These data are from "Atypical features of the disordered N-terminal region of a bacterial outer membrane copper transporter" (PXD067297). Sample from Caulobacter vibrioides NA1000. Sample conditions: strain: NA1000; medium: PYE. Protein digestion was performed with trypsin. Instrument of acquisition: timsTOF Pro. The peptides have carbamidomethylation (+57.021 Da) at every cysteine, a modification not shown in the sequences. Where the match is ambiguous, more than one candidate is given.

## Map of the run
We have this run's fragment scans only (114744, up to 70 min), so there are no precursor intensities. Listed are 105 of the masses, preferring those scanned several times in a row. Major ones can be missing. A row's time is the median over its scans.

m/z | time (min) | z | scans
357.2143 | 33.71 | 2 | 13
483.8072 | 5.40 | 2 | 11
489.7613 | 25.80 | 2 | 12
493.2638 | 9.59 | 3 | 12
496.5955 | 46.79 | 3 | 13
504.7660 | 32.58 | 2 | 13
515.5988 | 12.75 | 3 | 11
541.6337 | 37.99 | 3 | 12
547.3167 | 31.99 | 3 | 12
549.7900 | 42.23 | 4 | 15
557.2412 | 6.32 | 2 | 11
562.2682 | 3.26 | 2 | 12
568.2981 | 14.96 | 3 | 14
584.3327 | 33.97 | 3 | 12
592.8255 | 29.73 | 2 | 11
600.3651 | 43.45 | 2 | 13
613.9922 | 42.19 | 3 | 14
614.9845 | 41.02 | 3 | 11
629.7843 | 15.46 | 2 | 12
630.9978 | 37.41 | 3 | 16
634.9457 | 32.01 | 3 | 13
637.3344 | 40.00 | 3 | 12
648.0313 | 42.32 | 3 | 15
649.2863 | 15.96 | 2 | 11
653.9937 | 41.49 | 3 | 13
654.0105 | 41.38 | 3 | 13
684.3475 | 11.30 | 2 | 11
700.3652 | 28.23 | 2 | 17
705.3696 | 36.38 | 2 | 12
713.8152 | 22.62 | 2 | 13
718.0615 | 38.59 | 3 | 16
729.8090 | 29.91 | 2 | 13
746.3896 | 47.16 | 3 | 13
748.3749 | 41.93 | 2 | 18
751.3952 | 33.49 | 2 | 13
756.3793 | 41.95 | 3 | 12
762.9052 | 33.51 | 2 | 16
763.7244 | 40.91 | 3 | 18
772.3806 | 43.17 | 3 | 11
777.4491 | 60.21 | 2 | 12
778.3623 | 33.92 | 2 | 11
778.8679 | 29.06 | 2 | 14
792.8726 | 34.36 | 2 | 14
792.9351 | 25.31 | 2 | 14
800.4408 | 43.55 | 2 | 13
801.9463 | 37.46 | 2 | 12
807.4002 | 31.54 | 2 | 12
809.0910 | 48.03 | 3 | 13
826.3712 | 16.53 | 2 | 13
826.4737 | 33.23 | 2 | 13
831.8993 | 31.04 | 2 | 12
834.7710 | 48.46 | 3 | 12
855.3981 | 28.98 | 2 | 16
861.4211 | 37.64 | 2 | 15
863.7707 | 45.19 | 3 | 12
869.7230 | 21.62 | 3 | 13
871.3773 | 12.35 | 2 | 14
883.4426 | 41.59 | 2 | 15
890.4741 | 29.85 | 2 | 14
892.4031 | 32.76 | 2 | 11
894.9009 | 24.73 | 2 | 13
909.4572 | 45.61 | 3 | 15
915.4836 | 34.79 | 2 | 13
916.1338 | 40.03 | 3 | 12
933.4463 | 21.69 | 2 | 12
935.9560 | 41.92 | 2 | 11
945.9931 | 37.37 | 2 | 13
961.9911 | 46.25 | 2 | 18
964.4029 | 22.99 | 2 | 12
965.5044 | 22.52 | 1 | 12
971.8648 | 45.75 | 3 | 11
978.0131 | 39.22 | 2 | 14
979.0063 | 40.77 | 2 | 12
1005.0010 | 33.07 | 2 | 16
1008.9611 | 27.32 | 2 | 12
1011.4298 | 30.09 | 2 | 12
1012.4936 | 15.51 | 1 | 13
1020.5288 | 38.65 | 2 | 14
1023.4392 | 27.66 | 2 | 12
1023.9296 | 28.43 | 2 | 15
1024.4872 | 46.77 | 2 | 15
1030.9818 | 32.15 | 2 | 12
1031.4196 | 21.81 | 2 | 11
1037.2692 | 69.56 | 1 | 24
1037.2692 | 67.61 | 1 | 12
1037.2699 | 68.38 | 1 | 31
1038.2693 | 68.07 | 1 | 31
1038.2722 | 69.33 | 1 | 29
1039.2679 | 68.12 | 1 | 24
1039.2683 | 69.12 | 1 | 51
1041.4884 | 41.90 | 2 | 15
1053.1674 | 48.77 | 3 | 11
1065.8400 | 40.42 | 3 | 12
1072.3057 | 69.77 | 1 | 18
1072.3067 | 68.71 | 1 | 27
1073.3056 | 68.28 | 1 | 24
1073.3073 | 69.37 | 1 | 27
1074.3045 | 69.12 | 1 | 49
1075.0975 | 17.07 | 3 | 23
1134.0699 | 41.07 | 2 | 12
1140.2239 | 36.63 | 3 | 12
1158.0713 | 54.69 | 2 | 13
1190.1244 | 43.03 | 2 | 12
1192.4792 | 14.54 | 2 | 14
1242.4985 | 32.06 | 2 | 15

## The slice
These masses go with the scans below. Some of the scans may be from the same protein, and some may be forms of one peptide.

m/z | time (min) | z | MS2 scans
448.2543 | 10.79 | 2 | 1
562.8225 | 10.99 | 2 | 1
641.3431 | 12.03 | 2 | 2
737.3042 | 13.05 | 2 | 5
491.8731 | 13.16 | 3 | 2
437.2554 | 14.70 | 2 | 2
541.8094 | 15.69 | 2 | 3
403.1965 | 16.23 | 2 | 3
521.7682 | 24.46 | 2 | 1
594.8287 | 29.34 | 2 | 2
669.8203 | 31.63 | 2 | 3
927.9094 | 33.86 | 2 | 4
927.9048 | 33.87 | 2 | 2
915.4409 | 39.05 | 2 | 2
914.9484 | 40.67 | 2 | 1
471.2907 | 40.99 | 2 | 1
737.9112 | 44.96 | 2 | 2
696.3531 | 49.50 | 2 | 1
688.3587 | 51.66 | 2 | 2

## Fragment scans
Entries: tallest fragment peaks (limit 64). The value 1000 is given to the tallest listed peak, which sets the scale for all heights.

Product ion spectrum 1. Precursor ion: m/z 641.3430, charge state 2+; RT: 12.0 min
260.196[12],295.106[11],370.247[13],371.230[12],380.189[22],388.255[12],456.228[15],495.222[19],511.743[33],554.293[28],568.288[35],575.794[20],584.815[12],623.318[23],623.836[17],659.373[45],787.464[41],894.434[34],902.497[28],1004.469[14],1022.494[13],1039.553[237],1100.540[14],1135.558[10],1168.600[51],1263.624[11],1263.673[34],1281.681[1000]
Fragment assignments: y2 at 260.196, y3-H2O at 370.247, y3-NH3 at 371.230, b3 at 380.189, y3 at 388.255, b4 at 495.222, b9++ at 511.743, b10++ at 568.288, y10-H2O++ at 575.794, b5 at 623.318, y6 at 659.373, y7 at 787.464, b8 at 894.434, y8 at 902.497, b9-H2O at 1004.469, b9 at 1022.494, y9 at 1039.553, b10 at 1135.558, y10 at 1168.600, parent at 1281.681
Rank 1: LEHDKGVDQLK, 99%

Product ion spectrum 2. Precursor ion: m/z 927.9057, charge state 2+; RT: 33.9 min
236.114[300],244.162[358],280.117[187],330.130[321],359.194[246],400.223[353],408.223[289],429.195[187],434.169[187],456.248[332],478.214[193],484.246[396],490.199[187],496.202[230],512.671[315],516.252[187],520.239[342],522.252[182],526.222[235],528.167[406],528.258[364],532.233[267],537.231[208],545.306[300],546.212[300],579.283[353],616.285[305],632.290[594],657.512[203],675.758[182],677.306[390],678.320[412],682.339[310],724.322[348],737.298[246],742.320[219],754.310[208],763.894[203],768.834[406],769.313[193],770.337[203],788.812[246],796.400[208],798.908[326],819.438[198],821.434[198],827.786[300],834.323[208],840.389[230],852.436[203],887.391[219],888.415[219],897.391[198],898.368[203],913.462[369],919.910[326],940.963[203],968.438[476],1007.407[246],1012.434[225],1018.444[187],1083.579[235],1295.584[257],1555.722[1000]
Fragment assignments: y2 at 244.162, y3 at 359.194, y4 at 522.252, b5-H2O at 546.212, b6 at 677.306, y6 at 724.322, b7 at 840.389, y7 at 887.391, b8 at 968.438
Rank 1: AYAEEIYQYSDYDPK, 98%

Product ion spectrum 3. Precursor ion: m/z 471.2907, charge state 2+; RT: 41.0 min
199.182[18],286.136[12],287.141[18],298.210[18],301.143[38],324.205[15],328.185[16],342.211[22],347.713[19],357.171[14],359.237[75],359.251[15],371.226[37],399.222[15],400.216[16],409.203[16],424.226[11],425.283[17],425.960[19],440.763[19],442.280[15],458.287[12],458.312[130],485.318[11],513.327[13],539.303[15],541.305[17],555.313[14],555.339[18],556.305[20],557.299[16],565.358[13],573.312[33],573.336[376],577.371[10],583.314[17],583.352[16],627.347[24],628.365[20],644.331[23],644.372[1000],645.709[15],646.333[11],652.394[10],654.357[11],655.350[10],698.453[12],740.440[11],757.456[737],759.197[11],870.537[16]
Fragment assignments: b3 at 298.210, internal DVL at 328.185, y3-NH3 at 342.211, y3 at 359.237, internal LADV at 399.222, y4 at 458.312, y5-NH3 at 556.305, y5 at 573.336, b6 at 583.352, y6-NH3 at 627.347, y6 at 644.372, y7-NH3 at 740.440, y7 at 757.456, y8 at 870.537
Rank 1: ALLADVLAR, 99%

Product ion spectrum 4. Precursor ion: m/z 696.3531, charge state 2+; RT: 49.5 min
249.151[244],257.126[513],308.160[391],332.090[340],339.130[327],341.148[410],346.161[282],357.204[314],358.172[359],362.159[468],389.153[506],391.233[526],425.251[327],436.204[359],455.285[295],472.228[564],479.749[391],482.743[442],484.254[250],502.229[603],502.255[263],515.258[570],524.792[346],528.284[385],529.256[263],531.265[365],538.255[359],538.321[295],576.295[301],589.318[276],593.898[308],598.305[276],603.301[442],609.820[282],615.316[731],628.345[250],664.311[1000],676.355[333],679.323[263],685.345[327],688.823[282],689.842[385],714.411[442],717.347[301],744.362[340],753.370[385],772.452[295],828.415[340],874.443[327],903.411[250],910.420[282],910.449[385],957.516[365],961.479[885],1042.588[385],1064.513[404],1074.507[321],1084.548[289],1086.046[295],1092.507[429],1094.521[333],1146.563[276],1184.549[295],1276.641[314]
Fragment assignments: b3 at 389.153, b4 at 502.229, b5 at 615.316, y5 at 664.311, y9-NH3 at 1146.563
Rank 1: IDCLLLPSM(+15.99)WK, 90%

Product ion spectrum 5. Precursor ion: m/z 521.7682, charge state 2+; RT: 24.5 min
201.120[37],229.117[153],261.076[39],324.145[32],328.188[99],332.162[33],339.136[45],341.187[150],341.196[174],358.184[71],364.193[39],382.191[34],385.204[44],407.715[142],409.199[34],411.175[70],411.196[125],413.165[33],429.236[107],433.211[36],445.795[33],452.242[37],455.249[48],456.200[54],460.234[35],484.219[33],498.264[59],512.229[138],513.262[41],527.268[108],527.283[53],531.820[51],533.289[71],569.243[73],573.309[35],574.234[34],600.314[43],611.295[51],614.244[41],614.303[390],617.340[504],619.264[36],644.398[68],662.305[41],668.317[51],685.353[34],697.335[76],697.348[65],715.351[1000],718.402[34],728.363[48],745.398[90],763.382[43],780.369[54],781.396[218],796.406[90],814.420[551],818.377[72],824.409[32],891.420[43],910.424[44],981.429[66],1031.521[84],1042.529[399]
Fragment assignments: a2 at 201.120, b2 at 229.117, internal WH at 324.145, b3 at 328.188, y3 at 341.196, y6++ at 358.184, y7++ at 407.715, internal SWH at 411.175, b7-H2O++ at 411.196, b4 at 429.236, y8-H2O++ at 455.249, b5-H2O at 498.264, internal TSWH at 512.229, parent-NH3++ at 513.262, y4 at 527.268, y5 at 614.303, y6-H2O at 697.335, y6 at 715.351, y7-H2O at 796.406, y7 at 814.420, parent at 1042.529
Rank 1: DLVTSWHGK, 99%

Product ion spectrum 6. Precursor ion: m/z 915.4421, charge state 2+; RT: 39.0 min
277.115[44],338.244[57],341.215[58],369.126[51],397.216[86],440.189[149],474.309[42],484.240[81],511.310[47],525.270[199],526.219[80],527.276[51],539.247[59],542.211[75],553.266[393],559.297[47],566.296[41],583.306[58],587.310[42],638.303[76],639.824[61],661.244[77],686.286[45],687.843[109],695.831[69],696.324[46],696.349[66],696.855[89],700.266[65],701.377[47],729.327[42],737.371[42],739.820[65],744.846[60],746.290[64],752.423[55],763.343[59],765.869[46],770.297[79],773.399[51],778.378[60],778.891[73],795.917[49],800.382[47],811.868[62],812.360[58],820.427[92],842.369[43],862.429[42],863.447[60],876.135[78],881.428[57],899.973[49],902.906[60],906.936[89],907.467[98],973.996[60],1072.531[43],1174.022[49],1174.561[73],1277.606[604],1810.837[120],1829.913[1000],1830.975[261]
Fragment assignments: b2 at 277.115, b3 at 440.189, y4 at 474.309, a4 at 525.270, b4 at 553.266, y7 at 881.428, parent-NH3++ at 906.936, y11 at 1277.606
Rank 1: FEYLPNANEYN(+0.98)SIVR, 30%; or FEYLPN(+0.98)ANEYNSIVR, 5%; or FEYLPNAN(+0.98)EYNSIVR, 5%; or none of these, 60%
These differ only in where the modification sits.

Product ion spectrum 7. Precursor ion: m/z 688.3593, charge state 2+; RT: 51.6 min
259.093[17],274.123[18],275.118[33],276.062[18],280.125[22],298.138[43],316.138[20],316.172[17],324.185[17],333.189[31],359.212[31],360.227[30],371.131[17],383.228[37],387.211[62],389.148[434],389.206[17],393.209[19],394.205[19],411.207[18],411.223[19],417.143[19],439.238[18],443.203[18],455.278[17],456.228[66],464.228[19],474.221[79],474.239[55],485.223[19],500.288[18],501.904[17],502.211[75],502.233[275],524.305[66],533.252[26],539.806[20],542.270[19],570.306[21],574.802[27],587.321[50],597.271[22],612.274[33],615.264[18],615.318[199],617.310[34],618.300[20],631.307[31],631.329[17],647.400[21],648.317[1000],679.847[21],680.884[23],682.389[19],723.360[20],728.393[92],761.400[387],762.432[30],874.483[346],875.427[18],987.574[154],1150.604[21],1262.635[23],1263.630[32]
Relative to scan 4, the neutral mass is about 15.99 Da lighter. The peaks in common include that scan's b3, b4 and b5. Moved by the same mass: scan 4's y5 to 648.317.
Fragment assignments: internal CL at 274.123, y2 at 333.189, b3 at 389.148, y3 at 464.228, a4 at 474.239, internal CLLL at 500.288, internal PSMW at 502.211, b4 at 502.233, y4-H2O at 533.252, a5 at 587.321, b5 at 615.318, y5 at 648.317, parent-NH3++ at 679.847, b6 at 728.393, y6 at 761.400, y7 at 874.483, y8 at 987.574, y10 at 1262.635, y10 isotope at 1263.630
Rank 1: IDCLLLPSMWK, 99%

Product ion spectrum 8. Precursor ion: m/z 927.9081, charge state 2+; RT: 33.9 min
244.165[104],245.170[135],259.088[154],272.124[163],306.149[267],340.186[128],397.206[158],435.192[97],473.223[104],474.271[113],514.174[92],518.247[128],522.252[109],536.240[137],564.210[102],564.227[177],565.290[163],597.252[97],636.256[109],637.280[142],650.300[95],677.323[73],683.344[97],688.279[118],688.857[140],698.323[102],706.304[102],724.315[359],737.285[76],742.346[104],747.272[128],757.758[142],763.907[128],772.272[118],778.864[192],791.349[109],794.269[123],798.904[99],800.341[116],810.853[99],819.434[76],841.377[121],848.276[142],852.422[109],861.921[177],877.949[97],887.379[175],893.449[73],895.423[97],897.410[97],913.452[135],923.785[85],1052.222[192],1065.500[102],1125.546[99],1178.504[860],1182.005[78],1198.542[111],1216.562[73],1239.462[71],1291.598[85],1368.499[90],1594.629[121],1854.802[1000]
The same precursor as scan 2 and at about the same time. The peaks in common include that scan's b6, y2, y4, y6 and y7.
Fragment assignments: y2 at 244.165, b3 at 306.149, b4 at 435.192, y4 at 522.252, b5 at 564.227, y5 at 637.280, b6 at 677.323, y6-H2O at 706.304, y6 at 724.315, y13++ at 810.853, y7 at 887.379, y9 at 1178.504, y10 at 1291.598, b13-NH3 at 1594.629, parent at 1854.802
Rank 1: AYAEEIYQYSDYDPK, 99%

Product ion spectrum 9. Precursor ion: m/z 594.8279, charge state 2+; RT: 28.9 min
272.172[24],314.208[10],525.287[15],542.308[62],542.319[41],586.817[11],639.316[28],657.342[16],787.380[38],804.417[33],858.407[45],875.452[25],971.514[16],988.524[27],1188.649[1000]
Fragment assignments: y2 at 272.172, b3 at 314.208, y4-NH3 at 525.287, y9-H2O++ at 542.308, y4 at 542.319, y5 at 657.342, y6-NH3 at 787.380, y6 at 804.417, y7-NH3 at 858.407, y7 at 875.452, y8-NH3 at 971.514, y8 at 988.524, parent at 1188.649
Rank 1: SLLAFDNRPR, 99%

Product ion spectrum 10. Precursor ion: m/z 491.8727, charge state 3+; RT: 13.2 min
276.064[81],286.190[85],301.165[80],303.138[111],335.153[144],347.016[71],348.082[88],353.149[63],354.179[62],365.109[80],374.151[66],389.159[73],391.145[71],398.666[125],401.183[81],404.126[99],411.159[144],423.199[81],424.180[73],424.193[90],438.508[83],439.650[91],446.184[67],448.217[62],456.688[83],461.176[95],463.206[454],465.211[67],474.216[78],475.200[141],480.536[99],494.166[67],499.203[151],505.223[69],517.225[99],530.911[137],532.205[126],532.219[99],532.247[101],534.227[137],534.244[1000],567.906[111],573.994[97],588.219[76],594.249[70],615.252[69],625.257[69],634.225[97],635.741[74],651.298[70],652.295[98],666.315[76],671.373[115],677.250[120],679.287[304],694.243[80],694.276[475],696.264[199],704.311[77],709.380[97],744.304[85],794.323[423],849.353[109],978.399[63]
Fragment assignments: y2 at 335.153, y6-H2O++ at 389.159, y3-NH3 at 446.184, b4 at 461.176, y3 at 463.206, internal KDCA at 475.200, y4-NH3 at 517.225, b5 at 532.219, y4 at 534.244, y10-H2O++ at 635.741, y5-NH3 at 677.250, b6 at 679.287, y5 at 694.276
Rank 1: GKDCAFTCAQCR, 99%

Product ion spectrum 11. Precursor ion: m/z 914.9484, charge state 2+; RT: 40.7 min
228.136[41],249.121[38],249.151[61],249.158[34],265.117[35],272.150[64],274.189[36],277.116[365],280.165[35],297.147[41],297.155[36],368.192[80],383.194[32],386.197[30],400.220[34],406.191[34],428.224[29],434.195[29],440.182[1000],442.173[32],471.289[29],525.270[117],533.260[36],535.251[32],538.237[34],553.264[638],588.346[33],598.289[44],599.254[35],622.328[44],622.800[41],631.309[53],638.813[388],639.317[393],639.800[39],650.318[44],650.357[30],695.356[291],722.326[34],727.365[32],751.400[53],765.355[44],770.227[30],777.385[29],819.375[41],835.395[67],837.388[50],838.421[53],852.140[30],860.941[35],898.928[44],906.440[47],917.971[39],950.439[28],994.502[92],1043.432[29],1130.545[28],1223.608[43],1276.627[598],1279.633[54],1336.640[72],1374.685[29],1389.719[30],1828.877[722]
Fragment assignments: a2 at 249.121, y2 at 274.189, b2 at 277.116, b3 at 440.182, a4 at 525.270, y9++ at 533.260, b4-H2O at 535.251, b4 at 553.264, y5 at 588.346, y11++ at 638.813, y11++ isotope at 639.317, b5 at 650.318, y12++ at 695.356, y6 at 751.400, b7 at 835.395, parent-NH3++ at 906.440, y8 at 994.502, y11 at 1276.627, y12 at 1389.719, parent at 1828.877
Rank 1: FEYLPNANEYNSIVR, 99%

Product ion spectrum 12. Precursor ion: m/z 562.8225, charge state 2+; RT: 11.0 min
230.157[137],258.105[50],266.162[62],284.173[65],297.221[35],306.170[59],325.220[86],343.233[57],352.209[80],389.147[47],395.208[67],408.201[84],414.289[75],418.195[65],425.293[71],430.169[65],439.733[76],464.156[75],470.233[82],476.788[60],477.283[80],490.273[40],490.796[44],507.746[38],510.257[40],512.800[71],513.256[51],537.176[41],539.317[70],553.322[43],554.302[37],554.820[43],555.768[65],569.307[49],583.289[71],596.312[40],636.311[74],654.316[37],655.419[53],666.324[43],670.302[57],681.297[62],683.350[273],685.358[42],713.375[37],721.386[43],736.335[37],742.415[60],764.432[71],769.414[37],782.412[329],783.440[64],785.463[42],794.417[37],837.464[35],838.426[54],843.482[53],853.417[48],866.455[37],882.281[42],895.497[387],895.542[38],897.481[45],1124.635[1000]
Fragment assignments: y2-H2O at 266.162, y2 at 284.173, b3-H2O at 325.220, b3 at 343.233, y3-H2O at 395.208, y8-NH3++ at 439.733, y4 at 470.233, b5-NH3 at 539.317, parent-NH3++ at 554.302, y5 at 569.307, b6 at 655.419, y6-NH3 at 666.324, y6 at 683.350, y7 at 782.412, y8 at 895.497
Rank 1: TKIVNVGEHK, 99%

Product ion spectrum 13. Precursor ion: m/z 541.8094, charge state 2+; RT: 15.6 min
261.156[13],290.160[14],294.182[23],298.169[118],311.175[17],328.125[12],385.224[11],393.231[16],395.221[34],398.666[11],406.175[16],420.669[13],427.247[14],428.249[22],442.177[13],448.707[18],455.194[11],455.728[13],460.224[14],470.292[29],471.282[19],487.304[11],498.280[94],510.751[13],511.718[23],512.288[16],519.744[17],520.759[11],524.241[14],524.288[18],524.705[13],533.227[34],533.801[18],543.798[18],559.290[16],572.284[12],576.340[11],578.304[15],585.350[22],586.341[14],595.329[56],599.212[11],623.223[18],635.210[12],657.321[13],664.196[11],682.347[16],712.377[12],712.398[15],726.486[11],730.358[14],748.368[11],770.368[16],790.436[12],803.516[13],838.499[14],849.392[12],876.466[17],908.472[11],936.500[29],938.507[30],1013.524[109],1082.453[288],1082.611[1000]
Fragment assignments: y2 at 294.182, b6++ at 298.169, b8++ at 395.221, b4 at 427.247, b5 at 498.280, b6-NH3 at 578.304, y5 at 585.350, b6 at 595.329, b9 at 936.500, parent at 1082.611
Rank 1: VRGNAPPPFK, 98%

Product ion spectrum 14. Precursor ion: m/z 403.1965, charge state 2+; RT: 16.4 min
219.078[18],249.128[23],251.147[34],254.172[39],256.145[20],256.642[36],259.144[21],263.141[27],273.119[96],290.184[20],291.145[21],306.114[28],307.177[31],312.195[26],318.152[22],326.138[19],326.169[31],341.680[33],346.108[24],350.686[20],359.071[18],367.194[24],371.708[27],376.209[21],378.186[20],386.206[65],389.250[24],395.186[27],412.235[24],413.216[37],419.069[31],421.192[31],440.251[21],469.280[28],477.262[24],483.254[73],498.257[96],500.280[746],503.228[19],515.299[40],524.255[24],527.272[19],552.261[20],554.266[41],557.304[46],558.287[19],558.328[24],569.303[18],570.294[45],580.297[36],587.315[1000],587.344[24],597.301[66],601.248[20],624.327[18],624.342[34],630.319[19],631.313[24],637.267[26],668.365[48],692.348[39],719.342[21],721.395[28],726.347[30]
Fragment assignments: b2 at 219.078, y2-NH3 at 273.119, b3 at 306.114, internal PID at 326.169, y3-NH3 at 386.206, y4-NH3 at 483.254, y4 at 500.280, y5-H2O at 569.303, y5-NH3 at 570.294, y5 at 587.315
Rank 1: SMSPIDR, 65%; or none of these, 35%

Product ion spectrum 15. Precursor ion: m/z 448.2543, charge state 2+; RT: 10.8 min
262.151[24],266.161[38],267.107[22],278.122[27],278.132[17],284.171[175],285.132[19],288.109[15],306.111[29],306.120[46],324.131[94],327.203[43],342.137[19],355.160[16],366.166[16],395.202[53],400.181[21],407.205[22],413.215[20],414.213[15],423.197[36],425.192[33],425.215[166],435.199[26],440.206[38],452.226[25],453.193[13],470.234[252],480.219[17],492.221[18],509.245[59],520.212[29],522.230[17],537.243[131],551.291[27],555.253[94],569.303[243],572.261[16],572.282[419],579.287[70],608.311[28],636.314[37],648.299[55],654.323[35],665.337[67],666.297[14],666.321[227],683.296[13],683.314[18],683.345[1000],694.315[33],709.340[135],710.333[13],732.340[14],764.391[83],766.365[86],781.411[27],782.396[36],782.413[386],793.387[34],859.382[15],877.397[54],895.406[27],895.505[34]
Relative to scan 12, this peptide measures about 229.14 Da lighter. Shared peaks include scan 12's y2, y4, y5, y6 and y7.
Fragment assignments: y2-H2O at 266.161, internal EH at 267.107, y2 at 284.171, internal GEH-H2O at 306.120, internal GEH at 324.131, b3 at 327.203, y3-H2O at 395.202, internal NVGE at 400.181, y3 at 413.215, internal VGEH at 423.197, y4-H2O at 452.226, y4 at 470.234, y5-H2O at 551.291, y5 at 569.303, y6-H2O at 665.337, y6-NH3 at 666.321, y6 at 683.345, y7 at 782.413
Rank 1: IVNVGEHK, 99%

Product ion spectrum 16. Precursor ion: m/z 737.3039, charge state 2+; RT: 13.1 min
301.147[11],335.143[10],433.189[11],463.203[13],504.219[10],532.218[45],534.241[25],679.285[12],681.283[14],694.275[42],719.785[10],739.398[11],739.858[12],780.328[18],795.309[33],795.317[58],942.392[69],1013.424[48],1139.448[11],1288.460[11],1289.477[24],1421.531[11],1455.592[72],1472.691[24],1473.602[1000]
The same neutral mass as scan 10, at another charge and at about the same time. The peaks in common include that scan's b5, b6, y3, y4 and y5.
Fragment assignments: b3 at 301.147, y2 at 335.143, y3 at 463.203, a5 at 504.219, b5 at 532.218, y4 at 534.241, b6 at 679.285, y5 at 694.275, b7 at 780.328, y6 at 795.317, y7 at 942.392, y8 at 1013.424, b10 at 1139.448, y10 at 1288.460
Rank 1: GKDCAFTCAQCR, 99%

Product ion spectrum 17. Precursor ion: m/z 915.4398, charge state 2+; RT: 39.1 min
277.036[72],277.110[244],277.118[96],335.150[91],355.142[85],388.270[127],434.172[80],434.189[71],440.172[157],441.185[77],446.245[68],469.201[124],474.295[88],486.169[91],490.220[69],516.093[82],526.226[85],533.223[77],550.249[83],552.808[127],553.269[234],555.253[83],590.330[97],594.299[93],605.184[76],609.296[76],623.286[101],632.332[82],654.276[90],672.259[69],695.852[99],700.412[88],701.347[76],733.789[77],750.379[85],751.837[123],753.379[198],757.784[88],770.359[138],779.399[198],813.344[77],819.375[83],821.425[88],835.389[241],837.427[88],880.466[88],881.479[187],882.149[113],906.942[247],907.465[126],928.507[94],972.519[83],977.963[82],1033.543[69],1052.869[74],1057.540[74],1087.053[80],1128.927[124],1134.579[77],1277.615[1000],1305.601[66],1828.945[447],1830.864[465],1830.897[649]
Fragment assignments: b2 at 277.118, y4 at 474.295, b4 at 553.269, y12++ at 695.852, b7 at 835.389, y7 at 880.466, parent-NH3++ at 906.942, y11 at 1277.615
Rank 1: FEYLPNAN(+0.98)EYNSIVR, 40%; or FEYLPN(+0.98)ANEYNSIVR, 10%; or FEYLPNANEYN(+0.98)SIVR, 10%; or none of these, 40%
These differ only in where the modification sits.

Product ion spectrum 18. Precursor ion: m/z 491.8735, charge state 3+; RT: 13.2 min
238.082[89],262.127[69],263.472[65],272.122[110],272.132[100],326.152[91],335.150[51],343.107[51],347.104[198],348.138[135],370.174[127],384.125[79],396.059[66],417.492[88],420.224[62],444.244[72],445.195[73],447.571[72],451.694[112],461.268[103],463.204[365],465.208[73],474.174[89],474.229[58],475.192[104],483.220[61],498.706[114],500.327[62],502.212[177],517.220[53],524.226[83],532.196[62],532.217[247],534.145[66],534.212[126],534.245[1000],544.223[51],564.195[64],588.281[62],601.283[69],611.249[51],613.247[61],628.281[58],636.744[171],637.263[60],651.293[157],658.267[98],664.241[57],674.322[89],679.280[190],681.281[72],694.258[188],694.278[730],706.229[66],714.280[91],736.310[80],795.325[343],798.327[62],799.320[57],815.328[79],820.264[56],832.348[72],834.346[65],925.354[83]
The same precursor as scan 10 and at about the same time. The peaks in common include that scan's b5, b6, y2, y3, y4 and y5.
Fragment assignments: y2 at 335.150, internal DCA at 347.104, y3-H2O at 445.195, y3 at 463.204, y8-NH3++ at 498.706, y4-NH3 at 517.220, b5 at 532.217, y4 at 534.245, a6 at 651.293, b6 at 679.280, y5 at 694.278, y6 at 795.325, y7-NH3 at 925.354
Rank 1: GKDCAFTCAQCR, 99%

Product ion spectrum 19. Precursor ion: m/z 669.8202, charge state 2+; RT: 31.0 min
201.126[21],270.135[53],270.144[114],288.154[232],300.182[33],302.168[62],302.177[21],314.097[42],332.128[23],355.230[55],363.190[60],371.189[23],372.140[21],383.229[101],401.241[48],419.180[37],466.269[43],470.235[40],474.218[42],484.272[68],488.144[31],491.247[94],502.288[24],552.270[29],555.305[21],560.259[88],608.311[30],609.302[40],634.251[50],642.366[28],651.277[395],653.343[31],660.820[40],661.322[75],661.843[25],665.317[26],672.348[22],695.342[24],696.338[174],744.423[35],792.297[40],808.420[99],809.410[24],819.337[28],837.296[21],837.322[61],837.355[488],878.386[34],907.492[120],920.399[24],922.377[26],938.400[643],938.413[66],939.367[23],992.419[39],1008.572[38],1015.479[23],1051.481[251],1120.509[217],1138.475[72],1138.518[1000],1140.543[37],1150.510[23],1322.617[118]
Fragment assignments: b2 at 201.126, b3-H2O at 270.144, b3 at 288.154, internal SLT at 302.168, y3 at 363.190, b4-H2O at 383.229, b4 at 401.241, y6++ at 419.180, y4-NH3 at 474.218, b5-H2O at 484.272, y4 at 491.247, b5 at 502.288, y5-NH3 at 634.251, y5 at 651.277, parent-H2O++ at 660.820, y6-H2O at 819.337, y6 at 837.355, y7-H2O at 920.399, y7 at 938.400, y8 at 1051.481, y9-H2O at 1120.509, y9 at 1138.518
Rank 1: TVSLTWCQTDK, 99%
Another precursor seems to contribute: NDTVVLSSGM(+15.99)IGK (2+, m/z 668.84): y6 at 608.311, y7 at 695.342, y8 at 808.420, y9 at 907.492

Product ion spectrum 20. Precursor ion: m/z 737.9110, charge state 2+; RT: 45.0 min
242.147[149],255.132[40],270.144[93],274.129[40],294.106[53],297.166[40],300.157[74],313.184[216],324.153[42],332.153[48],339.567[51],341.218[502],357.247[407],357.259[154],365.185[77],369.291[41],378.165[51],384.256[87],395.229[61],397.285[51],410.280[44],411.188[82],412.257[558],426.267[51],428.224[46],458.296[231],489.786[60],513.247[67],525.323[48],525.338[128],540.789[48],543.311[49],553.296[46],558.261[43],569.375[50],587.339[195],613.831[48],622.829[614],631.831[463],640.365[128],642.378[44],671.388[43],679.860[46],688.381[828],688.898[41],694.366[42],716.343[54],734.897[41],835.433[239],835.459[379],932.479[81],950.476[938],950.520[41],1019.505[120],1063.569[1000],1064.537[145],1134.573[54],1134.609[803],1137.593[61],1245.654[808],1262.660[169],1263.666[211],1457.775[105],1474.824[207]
Fragment assignments: internal ALD at 300.157, internal LQA at 313.184, b3 at 341.218, y3 at 357.247, internal FTE at 378.165, b4-NH3 at 395.229, b4 at 412.257, internal LQAL at 426.267, y4 at 458.296, b5 at 525.338, y5 at 587.339, y11-H2O++ at 622.829, y11++ at 631.831, b6 at 640.365, y12-NH3++ at 679.860, y6 at 688.381, y7 at 835.459, y8-H2O at 932.479, y8 at 950.476, y9 at 1063.569, y10 at 1134.609, y11-NH3 at 1245.654, y11 at 1262.660, y11 isotope at 1263.666
Rank 1: VLQALDFTETPLK, 90%; or VLQAIDFTETPLK, 5%
I/L variants: identical fragment masses.

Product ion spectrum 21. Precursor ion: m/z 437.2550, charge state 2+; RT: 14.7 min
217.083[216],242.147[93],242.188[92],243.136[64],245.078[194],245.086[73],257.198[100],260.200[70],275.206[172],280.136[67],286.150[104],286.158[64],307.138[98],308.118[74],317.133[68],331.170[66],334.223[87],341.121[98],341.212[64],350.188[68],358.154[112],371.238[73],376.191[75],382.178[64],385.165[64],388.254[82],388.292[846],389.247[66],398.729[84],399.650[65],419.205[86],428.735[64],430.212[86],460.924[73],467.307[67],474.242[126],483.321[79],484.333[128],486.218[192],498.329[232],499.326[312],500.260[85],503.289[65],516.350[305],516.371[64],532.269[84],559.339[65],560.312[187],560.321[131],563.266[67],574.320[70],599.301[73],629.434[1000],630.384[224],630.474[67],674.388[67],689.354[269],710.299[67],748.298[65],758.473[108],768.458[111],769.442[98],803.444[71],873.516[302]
Fragment assignments: a2 at 217.083, internal LQ at 242.147, internal LK at 242.188, b2 at 245.078, y2-H2O at 257.198, y2 at 275.206, b3 at 358.154, y3 at 388.292, parent-NH3++ at 428.735, b4 at 486.218, y4-NH3 at 499.326, y4 at 516.350, b5 at 599.301, y5 at 629.434, y6 at 758.473
Rank 1: DELQLKK, 99%

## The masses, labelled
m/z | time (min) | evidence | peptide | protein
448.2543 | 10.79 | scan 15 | IVNVGEHK | GT1-family glycosyltransferase (A0A0H3C3T2)
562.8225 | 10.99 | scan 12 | TKIVNVGEHK | GT1-family glycosyltransferase (A0A0H3C3T2)
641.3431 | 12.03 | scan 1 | LEHDKGVDQLK | GT1-family glycosyltransferase (A0A0H3C3T2)
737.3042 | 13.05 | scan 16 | GKDCAFTCAQCR | GT1-family glycosyltransferase (A0A0H3C3T2)
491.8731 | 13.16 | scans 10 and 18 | GKDCAFTCAQCR | GT1-family glycosyltransferase (A0A0H3C3T2)
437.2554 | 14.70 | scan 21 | DELQLKK | GT1-family glycosyltransferase (A0A0H3C3T2)
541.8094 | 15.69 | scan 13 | VRGNAPPPFK | GT1-family glycosyltransferase (A0A0H3C3T2)
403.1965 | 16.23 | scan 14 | SMSPIDR (uncertain) | GT1-family glycosyltransferase (A0A0H3C3T2), if the peptide is right
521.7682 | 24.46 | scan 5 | DLVTSWHGK | GT1-family glycosyltransferase (A0A0H3C3T2)
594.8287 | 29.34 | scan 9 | SLLAFDNRPR | Glycosyl hydrolase (A0A0H3C8Z0)
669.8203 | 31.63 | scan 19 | TVSLTWCQTDK | GT1-family glycosyltransferase (A0A0H3C3T2)
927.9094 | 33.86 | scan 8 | AYAEEIYQYSDYDPK | Glycosyl hydrolase (A0A0H3C8Z0)
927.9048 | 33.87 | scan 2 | AYAEEIYQYSDYDPK | Glycosyl hydrolase (A0A0H3C8Z0)
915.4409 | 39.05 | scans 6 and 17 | FEYLPNAN(+0.98)EYNSIVR (only a guess) | GT1-family glycosyltransferase (A0A0H3C3T2), if the peptide is right
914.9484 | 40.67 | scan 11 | FEYLPNANEYNSIVR | GT1-family glycosyltransferase (A0A0H3C3T2)
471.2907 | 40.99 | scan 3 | ALLADVLAR | Glycosyl hydrolase (A0A0H3C8Z0)
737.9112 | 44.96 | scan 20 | VLQALDFTETPLK | Glycosyl hydrolase (A0A0H3C8Z0)
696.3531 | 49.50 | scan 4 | IDCLLLPSM(+15.99)WK | GT1-family glycosyltransferase (A0A0H3C3T2)
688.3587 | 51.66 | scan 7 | IDCLLLPSMWK | GT1-family glycosyltransferase (A0A0H3C3T2)

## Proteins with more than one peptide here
- Scans 1, 4, 5, 7, 10, 11, 12, 13, 15, 16, 18, 19 and 21: 10 peptides of GT1-family glycosyltransferase (CCNA_00469, A0A0H3C3T2). These scans cover residues 36-46, 50-59, 151-162, 193-199, 202-226, 233-243, 267-275 and 296-306 of its 407 residues. Scans 6, 14 and 17 may belong here too.
- Scans 2, 3, 8, 9 and 20: 4 peptides of Glycosyl hydrolase (CCNA_02102, A0A0H3C8Z0). These scans cover residues 180-194, 198-210, 278-287 and 336-344 of its 347 residues.